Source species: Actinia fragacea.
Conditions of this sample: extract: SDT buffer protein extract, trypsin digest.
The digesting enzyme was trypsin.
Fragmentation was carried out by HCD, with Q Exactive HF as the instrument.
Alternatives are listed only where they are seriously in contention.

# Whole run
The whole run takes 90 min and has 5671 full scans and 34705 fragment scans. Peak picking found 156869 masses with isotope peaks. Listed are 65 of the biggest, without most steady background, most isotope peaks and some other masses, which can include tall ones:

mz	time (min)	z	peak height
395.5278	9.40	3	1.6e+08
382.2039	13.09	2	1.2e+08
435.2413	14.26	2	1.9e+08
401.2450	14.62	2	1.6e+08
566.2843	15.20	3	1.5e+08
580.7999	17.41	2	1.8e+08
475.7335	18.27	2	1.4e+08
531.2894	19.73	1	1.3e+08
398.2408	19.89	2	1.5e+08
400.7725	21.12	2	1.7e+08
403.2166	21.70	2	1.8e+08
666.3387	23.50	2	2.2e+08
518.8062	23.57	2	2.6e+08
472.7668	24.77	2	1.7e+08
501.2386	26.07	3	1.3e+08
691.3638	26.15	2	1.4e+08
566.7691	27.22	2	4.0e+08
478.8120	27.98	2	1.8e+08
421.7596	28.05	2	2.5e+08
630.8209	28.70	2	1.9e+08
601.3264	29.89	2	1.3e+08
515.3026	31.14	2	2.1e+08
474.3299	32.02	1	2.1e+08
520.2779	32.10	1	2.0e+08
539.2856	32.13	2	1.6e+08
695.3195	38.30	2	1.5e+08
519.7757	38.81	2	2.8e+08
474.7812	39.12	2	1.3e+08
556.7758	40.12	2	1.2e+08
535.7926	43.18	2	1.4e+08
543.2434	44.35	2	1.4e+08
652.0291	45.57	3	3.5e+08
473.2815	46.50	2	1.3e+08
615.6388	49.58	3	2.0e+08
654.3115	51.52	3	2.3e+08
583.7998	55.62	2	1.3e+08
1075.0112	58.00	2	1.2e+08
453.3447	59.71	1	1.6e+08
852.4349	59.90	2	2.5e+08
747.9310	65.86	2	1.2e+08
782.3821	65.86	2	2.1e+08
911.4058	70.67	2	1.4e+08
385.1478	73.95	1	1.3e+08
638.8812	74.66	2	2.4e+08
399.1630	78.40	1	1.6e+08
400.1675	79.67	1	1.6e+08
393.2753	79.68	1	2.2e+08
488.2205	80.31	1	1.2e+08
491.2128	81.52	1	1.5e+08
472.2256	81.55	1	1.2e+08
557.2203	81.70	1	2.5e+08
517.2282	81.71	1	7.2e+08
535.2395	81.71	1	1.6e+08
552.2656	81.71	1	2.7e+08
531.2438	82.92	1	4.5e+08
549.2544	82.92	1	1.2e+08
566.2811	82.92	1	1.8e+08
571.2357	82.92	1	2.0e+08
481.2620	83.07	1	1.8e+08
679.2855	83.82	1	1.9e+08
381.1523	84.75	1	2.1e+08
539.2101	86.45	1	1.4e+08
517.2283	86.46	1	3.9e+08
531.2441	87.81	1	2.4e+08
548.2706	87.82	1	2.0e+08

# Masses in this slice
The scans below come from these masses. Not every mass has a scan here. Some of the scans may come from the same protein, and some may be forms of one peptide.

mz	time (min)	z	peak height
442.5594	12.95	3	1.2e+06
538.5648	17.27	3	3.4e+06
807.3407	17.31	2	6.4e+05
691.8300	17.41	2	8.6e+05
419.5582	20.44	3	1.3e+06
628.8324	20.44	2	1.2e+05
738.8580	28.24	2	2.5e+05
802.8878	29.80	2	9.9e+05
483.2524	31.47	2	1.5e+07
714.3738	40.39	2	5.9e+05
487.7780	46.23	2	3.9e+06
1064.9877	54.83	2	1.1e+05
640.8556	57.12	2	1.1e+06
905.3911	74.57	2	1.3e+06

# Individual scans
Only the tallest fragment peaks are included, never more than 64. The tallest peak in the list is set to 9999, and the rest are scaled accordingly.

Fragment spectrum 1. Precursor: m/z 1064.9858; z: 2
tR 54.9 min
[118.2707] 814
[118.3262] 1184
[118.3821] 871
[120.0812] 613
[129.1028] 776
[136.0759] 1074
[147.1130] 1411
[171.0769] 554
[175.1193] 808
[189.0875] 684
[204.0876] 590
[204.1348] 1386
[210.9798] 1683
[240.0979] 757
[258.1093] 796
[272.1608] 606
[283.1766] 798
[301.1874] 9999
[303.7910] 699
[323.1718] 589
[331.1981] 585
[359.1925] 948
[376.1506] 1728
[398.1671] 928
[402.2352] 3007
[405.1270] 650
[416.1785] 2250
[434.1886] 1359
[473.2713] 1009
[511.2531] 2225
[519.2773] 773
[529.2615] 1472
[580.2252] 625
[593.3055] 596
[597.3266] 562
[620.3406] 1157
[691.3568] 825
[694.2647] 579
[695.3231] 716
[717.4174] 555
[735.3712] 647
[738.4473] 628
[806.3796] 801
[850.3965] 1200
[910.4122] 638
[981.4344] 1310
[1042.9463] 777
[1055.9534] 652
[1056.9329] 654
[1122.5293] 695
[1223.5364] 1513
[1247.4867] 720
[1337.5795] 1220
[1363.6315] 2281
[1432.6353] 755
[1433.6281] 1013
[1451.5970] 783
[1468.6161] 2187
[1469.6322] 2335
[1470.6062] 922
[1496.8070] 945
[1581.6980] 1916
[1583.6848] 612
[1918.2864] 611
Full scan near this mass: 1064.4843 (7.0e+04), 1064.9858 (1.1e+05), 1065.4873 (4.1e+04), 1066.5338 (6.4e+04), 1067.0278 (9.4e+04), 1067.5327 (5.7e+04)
Sequence: STSTGIIMNNQMDDFATPGK at M+1 (near certain, 99%)
Fragment matches:
- 120.0812: immonium F
- 129.1028: y1-H2O
- 147.1130: y1
- 171.0769: b2-H2O
- 189.0875: b2
- 204.1348: y2
- 258.1093: b3-H2O
- 272.1608: internal-TGI
- 283.1766: y3-H2O
- 301.1874: y3
- 359.1925: internal-STGI
- 402.2352: y4
- 416.1785: b5-H2O
- 434.1886: b5
- 473.2713: y5
- 529.2615: b6-H2O
- 620.3406: y6
- 735.3712: y7
- 850.3965: y8
- 981.4344: y9
- 1223.5364: y11
- 1337.5795: y12
- 1451.5970: y13-NH3
- 1468.6161: y13
- 1581.6980: y14

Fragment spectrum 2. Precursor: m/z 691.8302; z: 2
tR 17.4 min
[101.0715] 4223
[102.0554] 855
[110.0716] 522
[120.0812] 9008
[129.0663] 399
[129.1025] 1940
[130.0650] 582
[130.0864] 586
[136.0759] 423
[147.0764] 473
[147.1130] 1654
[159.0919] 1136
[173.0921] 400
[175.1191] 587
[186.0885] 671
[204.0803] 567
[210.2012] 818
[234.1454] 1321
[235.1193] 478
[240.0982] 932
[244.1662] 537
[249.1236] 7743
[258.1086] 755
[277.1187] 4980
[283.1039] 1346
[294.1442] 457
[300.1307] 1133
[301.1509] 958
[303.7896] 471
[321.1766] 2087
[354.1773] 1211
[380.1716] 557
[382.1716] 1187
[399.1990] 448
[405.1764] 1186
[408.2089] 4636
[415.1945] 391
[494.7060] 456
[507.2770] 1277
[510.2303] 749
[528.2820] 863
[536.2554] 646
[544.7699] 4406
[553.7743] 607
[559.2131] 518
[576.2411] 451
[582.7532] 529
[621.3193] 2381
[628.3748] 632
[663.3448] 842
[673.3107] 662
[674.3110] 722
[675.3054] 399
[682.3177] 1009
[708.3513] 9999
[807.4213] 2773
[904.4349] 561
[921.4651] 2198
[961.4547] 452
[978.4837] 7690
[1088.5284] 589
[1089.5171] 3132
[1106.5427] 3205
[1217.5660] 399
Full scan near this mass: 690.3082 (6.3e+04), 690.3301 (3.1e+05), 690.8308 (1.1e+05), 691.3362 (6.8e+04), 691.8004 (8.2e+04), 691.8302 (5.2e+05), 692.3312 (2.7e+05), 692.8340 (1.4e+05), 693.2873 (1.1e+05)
Sequence: FEQGNVSNVSSSK (near certain, 99%)
Fragment matches:
- 101.0715: immonium Q
- 102.0554: immonium E
- 120.0812: immonium F
- 129.1025: y1-H2O
- 130.0864: y1-NH3
- 147.1130: y1
- 186.0885: internal-QG
- 234.1454: y2
- 240.0982: internal-EQ-H2O
- 249.1236: a2
- 258.1086: internal-EQ
- 277.1187: b2
- 300.1307: internal-QGN
- 301.1509: internal-NVS
- 321.1766: y3
- 399.1990: internal-QGNV
- 405.1764: b3
- 408.2089: y4
- 415.1945: internal-NVSN
- 507.2770: y5
- 544.7699: y11-H2O++
- 553.7743: y11++
- 559.2131: b5-NH3
- 576.2411: b5
- 621.3193: y6
- 675.3054: b6
- 708.3513: y7
- 807.4213: y8
- 904.4349: y9-NH3
- 921.4651: y9
- 961.4547: y10-NH3
- 978.4837: y10
- 1088.5284: y11-H2O
- 1089.5171: y11-NH3
- 1106.5427: y11
- 1217.5660: y12-H2O

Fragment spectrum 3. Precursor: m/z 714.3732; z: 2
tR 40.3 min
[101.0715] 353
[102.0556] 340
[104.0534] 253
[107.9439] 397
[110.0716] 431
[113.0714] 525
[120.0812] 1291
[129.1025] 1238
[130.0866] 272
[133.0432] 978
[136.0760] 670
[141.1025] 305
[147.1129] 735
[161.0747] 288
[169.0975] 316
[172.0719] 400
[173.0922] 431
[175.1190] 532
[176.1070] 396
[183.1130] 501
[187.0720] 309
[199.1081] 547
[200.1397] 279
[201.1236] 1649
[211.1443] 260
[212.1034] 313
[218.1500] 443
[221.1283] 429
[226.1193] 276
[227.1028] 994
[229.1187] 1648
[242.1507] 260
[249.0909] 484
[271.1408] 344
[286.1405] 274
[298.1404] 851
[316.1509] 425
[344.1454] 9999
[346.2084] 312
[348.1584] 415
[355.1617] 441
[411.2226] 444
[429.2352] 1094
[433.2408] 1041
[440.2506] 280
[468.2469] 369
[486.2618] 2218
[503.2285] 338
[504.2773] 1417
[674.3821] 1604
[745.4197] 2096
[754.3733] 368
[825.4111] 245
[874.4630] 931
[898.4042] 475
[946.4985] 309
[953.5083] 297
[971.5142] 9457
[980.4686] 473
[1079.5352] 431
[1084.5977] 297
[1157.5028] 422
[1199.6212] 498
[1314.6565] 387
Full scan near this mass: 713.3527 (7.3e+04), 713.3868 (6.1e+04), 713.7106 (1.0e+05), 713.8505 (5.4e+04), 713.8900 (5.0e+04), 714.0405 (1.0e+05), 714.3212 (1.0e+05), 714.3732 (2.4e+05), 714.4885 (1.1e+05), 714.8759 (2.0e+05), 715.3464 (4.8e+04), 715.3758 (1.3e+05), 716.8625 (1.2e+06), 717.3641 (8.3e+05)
Sequence: IDDLPEAGIASQAK (near certain, 99%)
Fragment matches:
- 101.0715: immonium Q
- 102.0556: immonium E
- 129.1025: y1-H2O
- 130.0866: y1-NH3
- 147.1129: y1
- 199.1081: internal-PE-CO
- 200.1397: y2-H2O
- 201.1236: a2
- 211.1443: internal-LP
- 218.1500: y2
- 227.1028: internal-PE
- 229.1187: b2
- 242.1507: internal-AGI
- 298.1404: internal-PEA
- 316.1509: a3
- 344.1454: b3
- 346.2084: y3
- 355.1617: internal-PEAG
- 411.2226: internal-LPEA
- 433.2408: y4
- 468.2469: internal-PEAGI
- 486.2618: y10++
- 504.2773: y5
- 674.3821: y7
- 745.4197: y8
- 874.4630: y9
- 953.5083: y10-H2O
- 971.5142: y10
- 1084.5977: y11
- 1199.6212: y12
- 1314.6565: y13

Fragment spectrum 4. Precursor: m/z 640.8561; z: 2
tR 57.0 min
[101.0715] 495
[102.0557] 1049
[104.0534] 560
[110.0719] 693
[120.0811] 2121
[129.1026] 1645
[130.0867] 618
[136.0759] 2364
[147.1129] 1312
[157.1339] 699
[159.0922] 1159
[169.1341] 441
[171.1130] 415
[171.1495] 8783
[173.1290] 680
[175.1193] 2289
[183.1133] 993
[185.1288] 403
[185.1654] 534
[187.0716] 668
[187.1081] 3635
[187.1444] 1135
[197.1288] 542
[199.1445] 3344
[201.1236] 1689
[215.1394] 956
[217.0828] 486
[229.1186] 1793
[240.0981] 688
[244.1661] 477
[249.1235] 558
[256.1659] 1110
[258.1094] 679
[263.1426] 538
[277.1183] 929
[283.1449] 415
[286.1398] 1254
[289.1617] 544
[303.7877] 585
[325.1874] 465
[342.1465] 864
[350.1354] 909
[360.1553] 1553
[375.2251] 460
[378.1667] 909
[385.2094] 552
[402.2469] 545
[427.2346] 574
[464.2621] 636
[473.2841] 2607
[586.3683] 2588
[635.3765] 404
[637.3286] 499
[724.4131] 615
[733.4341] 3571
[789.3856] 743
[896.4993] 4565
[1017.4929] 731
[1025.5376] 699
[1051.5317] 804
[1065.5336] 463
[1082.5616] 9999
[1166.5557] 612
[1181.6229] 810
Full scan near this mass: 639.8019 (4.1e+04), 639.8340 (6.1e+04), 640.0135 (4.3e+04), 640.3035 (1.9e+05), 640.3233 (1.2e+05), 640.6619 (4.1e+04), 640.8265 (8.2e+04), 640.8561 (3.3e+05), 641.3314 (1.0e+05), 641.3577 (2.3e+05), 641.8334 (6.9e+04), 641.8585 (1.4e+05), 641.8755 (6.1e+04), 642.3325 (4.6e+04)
Sequence: VVGEYFIALNR (near certain, 99%)
Fragment matches:
- 102.0557: immonium E
- 120.0811: immonium F
- 136.0759: immonium Y
- 157.1339: internal-IA-CO
- 171.1495: a2
- 175.1193: y1
- 185.1288: internal-IA
- 187.0716: internal-GE
- 199.1445: b2
- 256.1659: b3
- 286.1398: internal-VGE
- 289.1617: y2
- 350.1354: internal-GEY
- 385.2094: b4
- 402.2469: y3
- 473.2841: y4
- 586.3683: y5
- 733.4341: y6
- 896.4993: y7
- 1025.5376: y8
- 1065.5336: y9-NH3
- 1082.5616: y9
- 1181.6229: y10

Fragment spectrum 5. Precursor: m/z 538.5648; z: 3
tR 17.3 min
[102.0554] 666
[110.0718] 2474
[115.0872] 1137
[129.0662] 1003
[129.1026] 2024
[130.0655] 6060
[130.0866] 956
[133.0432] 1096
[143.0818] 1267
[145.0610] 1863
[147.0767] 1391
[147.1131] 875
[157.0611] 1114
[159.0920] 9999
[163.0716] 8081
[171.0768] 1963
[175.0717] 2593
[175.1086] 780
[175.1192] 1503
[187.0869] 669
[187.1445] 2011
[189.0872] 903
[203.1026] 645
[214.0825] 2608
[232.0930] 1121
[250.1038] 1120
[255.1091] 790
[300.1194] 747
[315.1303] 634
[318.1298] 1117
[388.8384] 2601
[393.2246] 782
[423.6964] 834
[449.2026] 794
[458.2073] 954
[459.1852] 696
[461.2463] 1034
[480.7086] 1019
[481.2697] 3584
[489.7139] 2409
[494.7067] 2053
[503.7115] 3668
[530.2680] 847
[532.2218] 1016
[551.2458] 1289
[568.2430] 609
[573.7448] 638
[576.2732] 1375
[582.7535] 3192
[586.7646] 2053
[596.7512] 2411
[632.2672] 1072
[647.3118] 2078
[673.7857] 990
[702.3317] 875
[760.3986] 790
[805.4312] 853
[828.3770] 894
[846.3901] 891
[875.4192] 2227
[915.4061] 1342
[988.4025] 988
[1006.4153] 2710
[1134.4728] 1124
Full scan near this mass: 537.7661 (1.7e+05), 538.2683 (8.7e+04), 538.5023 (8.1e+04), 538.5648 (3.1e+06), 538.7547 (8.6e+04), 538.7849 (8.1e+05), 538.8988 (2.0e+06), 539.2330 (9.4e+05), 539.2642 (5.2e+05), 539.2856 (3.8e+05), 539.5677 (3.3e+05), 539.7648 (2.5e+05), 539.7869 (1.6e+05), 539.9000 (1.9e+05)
Sequence: AAIHGHDGSC(cam)WATSSG (near certain, 99%)
Fragment matches:
- 110.0718: immonium H
- 115.0872: a2
- 133.0432: immonium C(cam)
- 143.0818: b2
- 145.0610: y2-H2O
- 147.0767: internal-SS-CO
- 157.0611: internal-SS-H2O
- 159.0920: immonium W
- 163.0716: y2
- 171.0768: internal-TS-H2O
- 175.0717: internal-SS
- 189.0872: internal-TS
- 232.0930: y3-H2O
- 250.1038: y3
- 393.2246: b4
- 423.6964: b9++
- 494.7067: b10-H2O++
- 503.7115: b10++
- 596.7512: b11++
- 632.2672: b12++
- 673.7857: b13-H2O++
- 702.3317: b7
- 828.3770: b9-H2O
- 846.3901: b9
- 988.4025: b10-H2O
- 1006.4153: b10

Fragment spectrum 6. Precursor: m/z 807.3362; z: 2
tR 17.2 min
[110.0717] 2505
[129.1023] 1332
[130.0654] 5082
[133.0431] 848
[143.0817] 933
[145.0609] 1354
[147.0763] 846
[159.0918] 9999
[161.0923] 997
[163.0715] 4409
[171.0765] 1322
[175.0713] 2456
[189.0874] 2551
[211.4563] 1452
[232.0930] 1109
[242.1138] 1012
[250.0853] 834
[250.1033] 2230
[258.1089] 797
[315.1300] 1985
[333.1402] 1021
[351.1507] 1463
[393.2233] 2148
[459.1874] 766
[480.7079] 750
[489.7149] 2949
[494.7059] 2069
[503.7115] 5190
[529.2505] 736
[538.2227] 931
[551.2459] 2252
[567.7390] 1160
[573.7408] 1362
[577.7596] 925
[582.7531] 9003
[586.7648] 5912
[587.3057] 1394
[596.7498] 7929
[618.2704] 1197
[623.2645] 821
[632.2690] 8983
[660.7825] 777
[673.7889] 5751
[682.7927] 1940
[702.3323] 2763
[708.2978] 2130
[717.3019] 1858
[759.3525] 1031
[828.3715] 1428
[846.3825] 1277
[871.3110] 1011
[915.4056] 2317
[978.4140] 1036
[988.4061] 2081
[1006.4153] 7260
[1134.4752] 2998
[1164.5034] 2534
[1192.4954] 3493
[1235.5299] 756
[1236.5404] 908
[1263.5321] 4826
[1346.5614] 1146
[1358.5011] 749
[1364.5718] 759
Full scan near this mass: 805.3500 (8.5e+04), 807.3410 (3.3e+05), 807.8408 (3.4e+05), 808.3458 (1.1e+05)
The same neutral mass as scan 5, in a different charge state and at about the same time. The peaks in common include scan 5's b7, b9, b10, b10++, b11++, b12++, y2 and y3.
Sequence: AAIHGHDGSC(cam)WATSSG (very likely, 90%)
Fragment matches:
- 110.0717: immonium H
- 133.0431: immonium C(cam)
- 143.0817: b2
- 145.0609: y2-H2O
- 147.0763: internal-SS-CO
- 159.0918: immonium W
- 161.0923: internal-TS-CO
- 163.0715: y2
- 171.0765: internal-TS-H2O
- 175.0713: internal-SS
- 189.0874: internal-TS
- 232.0930: y3-H2O
- 250.1033: y3
- 333.1402: y4-H2O
- 351.1507: y4
- 393.2233: b4
- 494.7059: b10-H2O++
- 503.7115: b10++
- 587.3057: b6
- 596.7498: b11++
- 623.2645: b12-H2O++
- 632.2690: b12++
- 673.7889: b13-H2O++
- 682.7927: b13++
- 702.3323: b7
- 717.3019: b14-H2O++
- 759.3525: b8
- 828.3715: b9-H2O
- 846.3825: b9
- 978.4140: a10
- 988.4061: b10-H2O
- 1006.4153: b10
- 1164.5034: a11
- 1192.4954: b11
- 1235.5299: a12
- 1236.5404: a12 13C
- 1263.5321: b12
- 1346.5614: b13-H2O
- 1364.5718: b13

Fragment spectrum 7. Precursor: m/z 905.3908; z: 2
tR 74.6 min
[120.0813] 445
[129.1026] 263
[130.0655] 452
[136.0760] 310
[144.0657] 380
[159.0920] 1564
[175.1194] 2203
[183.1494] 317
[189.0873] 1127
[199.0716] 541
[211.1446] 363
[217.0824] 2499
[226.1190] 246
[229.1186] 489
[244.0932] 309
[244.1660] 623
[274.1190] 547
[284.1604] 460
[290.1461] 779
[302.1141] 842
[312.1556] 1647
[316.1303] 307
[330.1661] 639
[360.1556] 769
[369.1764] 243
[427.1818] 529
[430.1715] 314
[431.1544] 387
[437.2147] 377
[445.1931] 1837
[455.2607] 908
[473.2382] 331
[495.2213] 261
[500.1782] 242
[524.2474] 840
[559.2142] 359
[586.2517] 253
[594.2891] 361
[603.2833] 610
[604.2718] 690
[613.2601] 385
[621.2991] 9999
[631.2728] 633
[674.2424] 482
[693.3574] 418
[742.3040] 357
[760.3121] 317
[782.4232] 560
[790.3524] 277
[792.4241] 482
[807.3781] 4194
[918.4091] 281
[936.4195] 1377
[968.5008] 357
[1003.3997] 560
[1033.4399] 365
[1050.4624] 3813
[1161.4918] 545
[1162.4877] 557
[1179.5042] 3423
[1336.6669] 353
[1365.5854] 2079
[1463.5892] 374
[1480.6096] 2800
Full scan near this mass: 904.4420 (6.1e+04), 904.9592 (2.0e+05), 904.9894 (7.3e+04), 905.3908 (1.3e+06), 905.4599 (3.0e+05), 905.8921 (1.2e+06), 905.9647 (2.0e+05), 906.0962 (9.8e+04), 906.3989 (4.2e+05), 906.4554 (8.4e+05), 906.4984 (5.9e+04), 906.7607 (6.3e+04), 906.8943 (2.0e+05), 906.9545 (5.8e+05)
Sequence: DTIDWENEWPSFDR (near certain, 99%)
Fragment matches:
- 120.0813: immonium F
- 159.0920: immonium W
- 175.1194: y1
- 189.0873: a2
- 199.0716: b2-H2O
- 217.0824: b2
- 229.1186: internal-ID
- 244.0932: internal-EN
- 274.1190: internal-DW-CO
- 290.1461: y2
- 302.1141: internal-DW
- 312.1556: b3-H2O
- 316.1303: internal-WE
- 330.1661: b3
- 427.1818: b4-H2O
- 430.1715: internal-WEN
- 431.1544: internal-DWE
- 437.2147: y3
- 445.1931: b4
- 524.2474: y4
- 559.2142: internal-WENE
- 603.2833: y5-H2O
- 604.2718: y5-NH3
- 613.2601: b5-H2O
- 621.2991: y5
- 631.2728: b5
- 742.3040: b6-H2O
- 760.3121: b6
- 790.3524: y6-NH3
- 807.3781: y6
- 918.4091: y7-H2O
- 936.4195: y7
- 1003.3997: b8
- 1033.4399: y8-NH3
- 1050.4624: y8
- 1161.4918: y9-H2O
- 1162.4877: y9-NH3
- 1179.5042: y9
- 1365.5854: y10
- 1463.5892: y11-NH3
- 1480.6096: y11
Apparently also in the isolation window: IPFDPDGVWPMVPNPK [z=2] - b2 211.1446, y2 244.1660, y4 455.2607, b4 473.2382, y7 782.4232, y8 968.5008, y12 1336.6669

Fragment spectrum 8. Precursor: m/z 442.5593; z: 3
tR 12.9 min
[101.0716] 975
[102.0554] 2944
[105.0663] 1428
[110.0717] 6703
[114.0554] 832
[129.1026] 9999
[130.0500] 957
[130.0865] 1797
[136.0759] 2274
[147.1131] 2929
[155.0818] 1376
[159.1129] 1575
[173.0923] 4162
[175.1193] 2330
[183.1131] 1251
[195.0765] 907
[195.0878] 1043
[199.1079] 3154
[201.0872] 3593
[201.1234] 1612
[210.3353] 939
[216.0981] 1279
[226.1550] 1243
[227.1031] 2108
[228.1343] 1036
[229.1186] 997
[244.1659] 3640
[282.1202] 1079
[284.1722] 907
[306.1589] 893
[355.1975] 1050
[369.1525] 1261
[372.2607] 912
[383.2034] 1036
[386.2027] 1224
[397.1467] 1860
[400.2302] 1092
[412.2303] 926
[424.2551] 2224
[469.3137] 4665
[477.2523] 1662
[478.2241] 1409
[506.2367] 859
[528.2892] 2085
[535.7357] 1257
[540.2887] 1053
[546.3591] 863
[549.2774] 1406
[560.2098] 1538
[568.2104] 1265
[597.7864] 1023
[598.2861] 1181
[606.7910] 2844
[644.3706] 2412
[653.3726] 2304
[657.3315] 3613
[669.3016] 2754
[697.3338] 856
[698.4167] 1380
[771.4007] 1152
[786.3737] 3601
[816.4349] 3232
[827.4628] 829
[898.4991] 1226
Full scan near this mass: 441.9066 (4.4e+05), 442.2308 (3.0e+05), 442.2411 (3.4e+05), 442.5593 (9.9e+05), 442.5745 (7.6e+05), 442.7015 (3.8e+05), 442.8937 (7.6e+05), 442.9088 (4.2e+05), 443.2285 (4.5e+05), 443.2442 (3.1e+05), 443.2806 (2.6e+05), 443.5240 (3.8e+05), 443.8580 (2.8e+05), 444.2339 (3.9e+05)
Sequence: IDSGHYIQAGHK (near certain, 99%)
Fragment matches:
- 101.0716: immonium Q
- 110.0717: immonium H
- 129.1026: y1-H2O
- 130.0865: y1-NH3
- 136.0759: immonium Y
- 147.1131: y1
- 201.1234: a2
- 229.1186: b2
- 282.1202: internal-SGH
- 284.1722: y2
- 397.1467: internal-DSGH
- 412.2303: y4
- 477.2523: y8++
- 540.2887: y5
- 549.2774: y10++
- 597.7864: y11-H2O++
- 598.2861: y11-H2O++ 13C
- 606.7910: y11++
- 653.3726: y6
- 786.3737: b7
- 816.4349: y7

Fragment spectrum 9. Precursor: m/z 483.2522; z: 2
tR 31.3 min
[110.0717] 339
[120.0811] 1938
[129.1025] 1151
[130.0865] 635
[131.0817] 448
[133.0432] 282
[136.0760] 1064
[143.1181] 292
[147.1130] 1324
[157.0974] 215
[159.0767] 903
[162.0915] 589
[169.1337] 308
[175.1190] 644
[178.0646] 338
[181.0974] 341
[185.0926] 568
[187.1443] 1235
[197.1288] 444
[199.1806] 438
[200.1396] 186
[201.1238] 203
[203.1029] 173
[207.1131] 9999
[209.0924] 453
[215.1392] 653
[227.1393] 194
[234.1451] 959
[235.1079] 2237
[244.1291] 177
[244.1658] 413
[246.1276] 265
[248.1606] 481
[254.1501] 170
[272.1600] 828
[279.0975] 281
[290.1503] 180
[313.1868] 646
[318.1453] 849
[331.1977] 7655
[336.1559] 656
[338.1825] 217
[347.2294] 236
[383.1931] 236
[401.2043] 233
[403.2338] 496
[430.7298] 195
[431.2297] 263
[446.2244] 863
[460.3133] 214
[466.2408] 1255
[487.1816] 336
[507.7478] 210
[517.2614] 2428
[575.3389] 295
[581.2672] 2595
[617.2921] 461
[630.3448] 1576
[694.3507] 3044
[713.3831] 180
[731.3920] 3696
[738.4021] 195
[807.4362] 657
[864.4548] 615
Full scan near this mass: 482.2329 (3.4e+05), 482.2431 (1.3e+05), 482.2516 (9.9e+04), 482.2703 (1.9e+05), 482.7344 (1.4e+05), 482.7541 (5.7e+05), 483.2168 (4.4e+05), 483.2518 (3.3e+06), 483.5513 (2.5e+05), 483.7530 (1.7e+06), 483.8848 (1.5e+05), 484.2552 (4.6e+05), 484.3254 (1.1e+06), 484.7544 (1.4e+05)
Sequence: TGIEFVDGK (likely, 70%)
Fragment matches:
- 120.0811: immonium F
- 129.1025: y1-H2O
- 130.0865: y1-NH3
- 131.0817: a2
- 147.1130: y1
- 159.0767: b2
- 244.1658: a3
- 254.1501: b3-H2O
- 272.1600: b3
- 383.1931: b4-H2O
- 401.2043: b4
- 694.3507: y6
- 807.4362: y7
- 864.4548: y8

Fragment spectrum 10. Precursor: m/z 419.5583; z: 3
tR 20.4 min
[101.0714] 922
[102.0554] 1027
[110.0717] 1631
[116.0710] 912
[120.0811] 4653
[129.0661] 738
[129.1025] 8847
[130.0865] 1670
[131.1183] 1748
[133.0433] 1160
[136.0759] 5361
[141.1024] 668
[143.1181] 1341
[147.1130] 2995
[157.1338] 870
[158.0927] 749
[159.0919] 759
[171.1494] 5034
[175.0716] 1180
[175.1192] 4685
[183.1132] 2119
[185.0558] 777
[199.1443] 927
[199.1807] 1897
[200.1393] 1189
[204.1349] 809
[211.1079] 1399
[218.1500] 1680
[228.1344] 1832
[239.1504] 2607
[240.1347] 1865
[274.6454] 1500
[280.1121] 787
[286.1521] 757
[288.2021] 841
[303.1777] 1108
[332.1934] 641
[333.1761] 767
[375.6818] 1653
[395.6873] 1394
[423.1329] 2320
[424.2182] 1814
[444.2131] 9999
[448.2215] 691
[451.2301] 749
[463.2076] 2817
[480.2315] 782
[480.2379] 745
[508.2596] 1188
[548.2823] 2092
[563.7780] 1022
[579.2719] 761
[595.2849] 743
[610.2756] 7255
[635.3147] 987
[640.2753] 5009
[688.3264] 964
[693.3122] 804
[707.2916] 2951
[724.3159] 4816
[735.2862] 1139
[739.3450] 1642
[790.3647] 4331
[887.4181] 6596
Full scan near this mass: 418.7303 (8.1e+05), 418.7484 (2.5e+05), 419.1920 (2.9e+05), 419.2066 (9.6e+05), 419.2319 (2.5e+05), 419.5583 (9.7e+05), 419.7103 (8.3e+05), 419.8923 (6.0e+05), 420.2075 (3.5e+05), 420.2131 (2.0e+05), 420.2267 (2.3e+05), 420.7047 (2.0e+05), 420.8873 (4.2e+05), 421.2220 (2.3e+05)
Sequence: LQKPPNC(cam)PFR (near certain, 99%)
Fragment matches:
- 101.0714: immonium Q
- 120.0811: immonium F
- 133.0433: immonium C(cam)
- 158.0927: y1-NH3
- 175.1192: y1
- 395.6873: y6++
- 444.2131: y7++
- 508.2596: y8++
- 563.7780: y9-NH3++
- 579.2719: y4
- 693.3122: y5
- 790.3647: y6
- 887.4181: y7

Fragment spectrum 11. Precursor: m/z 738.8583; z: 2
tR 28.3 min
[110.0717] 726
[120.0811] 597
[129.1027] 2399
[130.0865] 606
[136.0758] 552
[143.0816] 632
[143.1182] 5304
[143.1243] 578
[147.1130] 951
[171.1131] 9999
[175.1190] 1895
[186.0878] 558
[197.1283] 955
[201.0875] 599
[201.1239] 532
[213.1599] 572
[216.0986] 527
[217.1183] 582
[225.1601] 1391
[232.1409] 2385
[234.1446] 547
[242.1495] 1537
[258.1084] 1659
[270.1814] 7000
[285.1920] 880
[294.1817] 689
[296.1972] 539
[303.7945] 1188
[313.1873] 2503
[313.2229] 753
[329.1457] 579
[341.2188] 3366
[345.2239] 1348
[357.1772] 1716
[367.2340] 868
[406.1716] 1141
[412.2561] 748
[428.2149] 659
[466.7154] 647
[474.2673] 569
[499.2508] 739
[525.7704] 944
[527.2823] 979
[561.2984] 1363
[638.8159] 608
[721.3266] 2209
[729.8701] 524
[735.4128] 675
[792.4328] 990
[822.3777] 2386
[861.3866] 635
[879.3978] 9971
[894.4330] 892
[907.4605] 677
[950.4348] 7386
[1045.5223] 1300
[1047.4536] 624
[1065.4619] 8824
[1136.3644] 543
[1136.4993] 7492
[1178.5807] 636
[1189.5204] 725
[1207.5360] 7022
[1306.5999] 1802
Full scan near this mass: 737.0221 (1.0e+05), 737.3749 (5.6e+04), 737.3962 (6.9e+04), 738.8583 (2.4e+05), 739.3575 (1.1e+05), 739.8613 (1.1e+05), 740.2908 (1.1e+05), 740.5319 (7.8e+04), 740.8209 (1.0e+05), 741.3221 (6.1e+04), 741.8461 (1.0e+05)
Sequence: AVVAADAGTC(cam)SEIGR (near certain, 99%)
Fragment matches:
- 143.0816: internal-AA
- 143.1182: a2
- 171.1131: b2
- 175.1190: y1
- 232.1409: y2
- 242.1495: internal-VAA
- 258.1084: internal-AAD
- 270.1814: b3
- 313.2229: a4
- 329.1457: internal-AADA
- 341.2188: b4
- 345.2239: y3
- 357.1772: internal-VAAD
- 412.2561: b5
- 466.7154: y9-H2O++
- 474.2673: y4
- 527.2823: b6
- 561.2984: y5
- 721.3266: y6
- 822.3777: y7
- 861.3866: y8-H2O
- 879.3978: y8
- 950.4348: y9
- 1047.4536: y10-H2O
- 1065.4619: y10
- 1136.4993: y11
- 1189.5204: y12-H2O
- 1207.5360: y12
- 1306.5999: y13

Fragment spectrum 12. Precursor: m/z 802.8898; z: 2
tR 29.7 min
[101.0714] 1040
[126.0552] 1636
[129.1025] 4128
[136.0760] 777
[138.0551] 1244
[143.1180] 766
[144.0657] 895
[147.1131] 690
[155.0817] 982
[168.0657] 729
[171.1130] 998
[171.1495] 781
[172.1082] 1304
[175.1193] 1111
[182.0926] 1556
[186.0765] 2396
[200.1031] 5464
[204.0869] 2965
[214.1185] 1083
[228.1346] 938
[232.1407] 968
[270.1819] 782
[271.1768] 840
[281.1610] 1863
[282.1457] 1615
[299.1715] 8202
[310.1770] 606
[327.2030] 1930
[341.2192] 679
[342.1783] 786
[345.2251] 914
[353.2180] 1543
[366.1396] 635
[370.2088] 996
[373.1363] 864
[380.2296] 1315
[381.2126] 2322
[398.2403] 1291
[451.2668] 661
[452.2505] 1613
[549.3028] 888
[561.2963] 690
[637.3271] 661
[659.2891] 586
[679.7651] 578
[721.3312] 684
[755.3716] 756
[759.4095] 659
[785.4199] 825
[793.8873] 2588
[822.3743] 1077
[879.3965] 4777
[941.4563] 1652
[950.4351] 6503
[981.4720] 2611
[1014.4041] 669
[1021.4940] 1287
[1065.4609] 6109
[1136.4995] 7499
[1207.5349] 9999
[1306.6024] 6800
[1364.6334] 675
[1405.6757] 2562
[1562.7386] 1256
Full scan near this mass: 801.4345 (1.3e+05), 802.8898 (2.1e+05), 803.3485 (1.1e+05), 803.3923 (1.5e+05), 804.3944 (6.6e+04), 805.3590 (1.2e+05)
Relative to scan 11, this peptide measures about 128.06 Da heavier. The peaks in common include that scan's y6, y7, y8, y9, y10, y11, y12 and y13. Moved by the same mass: scan 11's b2 to 299.1715 (b3 here), b3 to 398.2403 (b4 here).
Sequence: QAVVAADAGTC(cam)SEIGR (near certain, 99%)
Fragment matches:
- 101.0714: a1
- 143.1180: internal-AV-CO
- 171.1130: internal-AV
- 172.1082: a2
- 175.1193: y1
- 182.0926: b2-H2O
- 200.1031: b2
- 232.1407: y2
- 270.1819: internal-AVV
- 271.1768: a3
- 281.1610: b3-H2O
- 282.1457: b3-NH3
- 299.1715: b3
- 341.2192: internal-AVVA
- 345.2251: y3
- 380.2296: b4-H2O
- 381.2126: b4-NH3
- 398.2403: b4
- 451.2668: b5-H2O
- 452.2505: b5-NH3
- 561.2963: y5
- 637.3271: b7-H2O
- 721.3312: y6
- 793.8873: parent-H2O++
- 822.3743: y7
- 879.3965: y8
- 950.4351: y9
- 1065.4609: y10
- 1136.4995: y11
- 1207.5349: y12
- 1306.6024: y13
- 1405.6757: y14

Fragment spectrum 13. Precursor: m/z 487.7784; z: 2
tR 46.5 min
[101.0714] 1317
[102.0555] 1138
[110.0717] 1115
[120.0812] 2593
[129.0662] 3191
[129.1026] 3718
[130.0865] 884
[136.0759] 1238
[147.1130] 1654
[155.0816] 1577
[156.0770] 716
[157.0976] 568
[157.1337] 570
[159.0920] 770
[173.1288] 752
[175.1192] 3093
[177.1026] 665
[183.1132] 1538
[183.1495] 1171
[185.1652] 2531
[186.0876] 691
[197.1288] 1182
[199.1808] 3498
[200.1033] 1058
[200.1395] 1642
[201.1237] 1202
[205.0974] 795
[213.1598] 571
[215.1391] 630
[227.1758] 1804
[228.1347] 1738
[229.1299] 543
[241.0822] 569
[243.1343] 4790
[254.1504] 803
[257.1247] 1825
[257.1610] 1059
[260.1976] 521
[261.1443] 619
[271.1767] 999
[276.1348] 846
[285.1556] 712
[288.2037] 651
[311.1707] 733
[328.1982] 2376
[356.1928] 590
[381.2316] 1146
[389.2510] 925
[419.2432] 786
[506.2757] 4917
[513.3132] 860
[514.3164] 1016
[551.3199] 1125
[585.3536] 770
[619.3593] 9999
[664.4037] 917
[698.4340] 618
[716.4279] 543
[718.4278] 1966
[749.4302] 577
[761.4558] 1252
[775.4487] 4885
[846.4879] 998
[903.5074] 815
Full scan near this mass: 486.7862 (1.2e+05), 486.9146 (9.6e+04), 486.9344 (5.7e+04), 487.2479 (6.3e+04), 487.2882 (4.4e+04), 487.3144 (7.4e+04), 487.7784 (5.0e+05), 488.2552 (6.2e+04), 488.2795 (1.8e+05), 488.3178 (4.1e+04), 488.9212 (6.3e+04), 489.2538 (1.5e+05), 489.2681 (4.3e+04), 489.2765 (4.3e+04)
Sequence: AGAGVLSMIR (near certain, 99%)
Fragment matches:
- 101.0714: a2
- 129.0662: b2
- 175.1192: y1
- 186.0876: internal-GAG
- 200.1033: b3
- 228.1347: internal-AGV
- 229.1299: a4
- 257.1247: b4
- 271.1767: y2-NH3
- 285.1556: internal-GAGV
- 288.2037: y2
- 328.1982: a5
- 356.1928: b5
- 419.2432: y3
- 506.2757: y4
- 619.3593: y5
- 718.4278: y6
- 775.4487: y7
- 846.4879: y8
- 903.5074: y9

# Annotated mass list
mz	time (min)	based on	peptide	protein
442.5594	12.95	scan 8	IDSGHYIQAGHK	Xin actin-binding repeat-containing protein 2-like isoform X2 (A0A6P8H2I3)
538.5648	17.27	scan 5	AAIHGHDGSC(cam)WATSSG	Profilin (A0A6P8IC35)
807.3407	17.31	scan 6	AAIHGHDGSC(cam)WATSSG	Profilin (A0A6P8IC35)
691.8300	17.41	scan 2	FEQGNVSNVSSSK	Xin actin-binding repeat-containing protein 2-like isoform X2 (A0A6P8H2I3)
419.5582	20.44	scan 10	LQKPPNC(cam)PFR	Uncharacterized protein LOC116308740 (A0A6P8JFH8)
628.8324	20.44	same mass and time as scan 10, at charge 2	LQKPPNC(cam)PFR	Uncharacterized protein LOC116308740 (A0A6P8JFH8)
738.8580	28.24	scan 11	AVVAADAGTC(cam)SEIGR	Glutathione hydrolase 1 proenzyme-like (A0A6P8J145)
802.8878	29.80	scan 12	QAVVAADAGTC(cam)SEIGR	Glutathione hydrolase 1 proenzyme-like (A0A6P8J145)
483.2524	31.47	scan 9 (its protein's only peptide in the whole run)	TGIEFVDGK (uncertain)	Regulation of enolase protein 1-like (A0A6P8HL83), if the peptide is right (rests on one peptide)
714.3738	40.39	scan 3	IDDLPEAGIASQAK	Xin actin-binding repeat-containing protein 2-like isoform X2 (A0A6P8H2I3)
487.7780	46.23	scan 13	AGAGVLSMIR	Uncharacterized protein LOC116301670 (A0A6P8IIW0)
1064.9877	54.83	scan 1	STSTGIIMNNQMDDFATPGK at M+1	Glutathione hydrolase 1 proenzyme-like (A0A6P8J145)
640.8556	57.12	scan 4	VVGEYFIALNR	Uncharacterized protein LOC116301670 (A0A6P8IIW0)
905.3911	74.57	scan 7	DTIDWENEWPSFDR	Uncharacterized protein LOC116308740 (A0A6P8JFH8)

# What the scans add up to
- Scans 1, 11 and 12: 3 peptides of Glutathione hydrolase 1 proenzyme-like (LOC116305715, A0A6P8J145, Actinia tenebrosa). These scans cover residues 80-95 and 450-469 of its 611 residues.
- Scans 2, 3 and 8: 3 peptides of Xin actin-binding repeat-containing protein 2-like isoform X2 (LOC116287130, A0A6P8H2I3, Actinia tenebrosa). These scans cover residues 113-126, 192-204 and 493-504 of its 838 residues.
- Scans 4 and 13: 2 peptides of Uncharacterized protein LOC116301670 (LOC116301670, A0A6P8IIW0, Actinia tenebrosa). These scans cover residues 133-143 and 266-275 of its 318 residues.
- Scans 7 and 10: 2 peptides of Uncharacterized protein LOC116308740 (LOC116308740, A0A6P8JFH8, Actinia tenebrosa). These scans cover residues 332-345 and 527-536 of its 547 residues.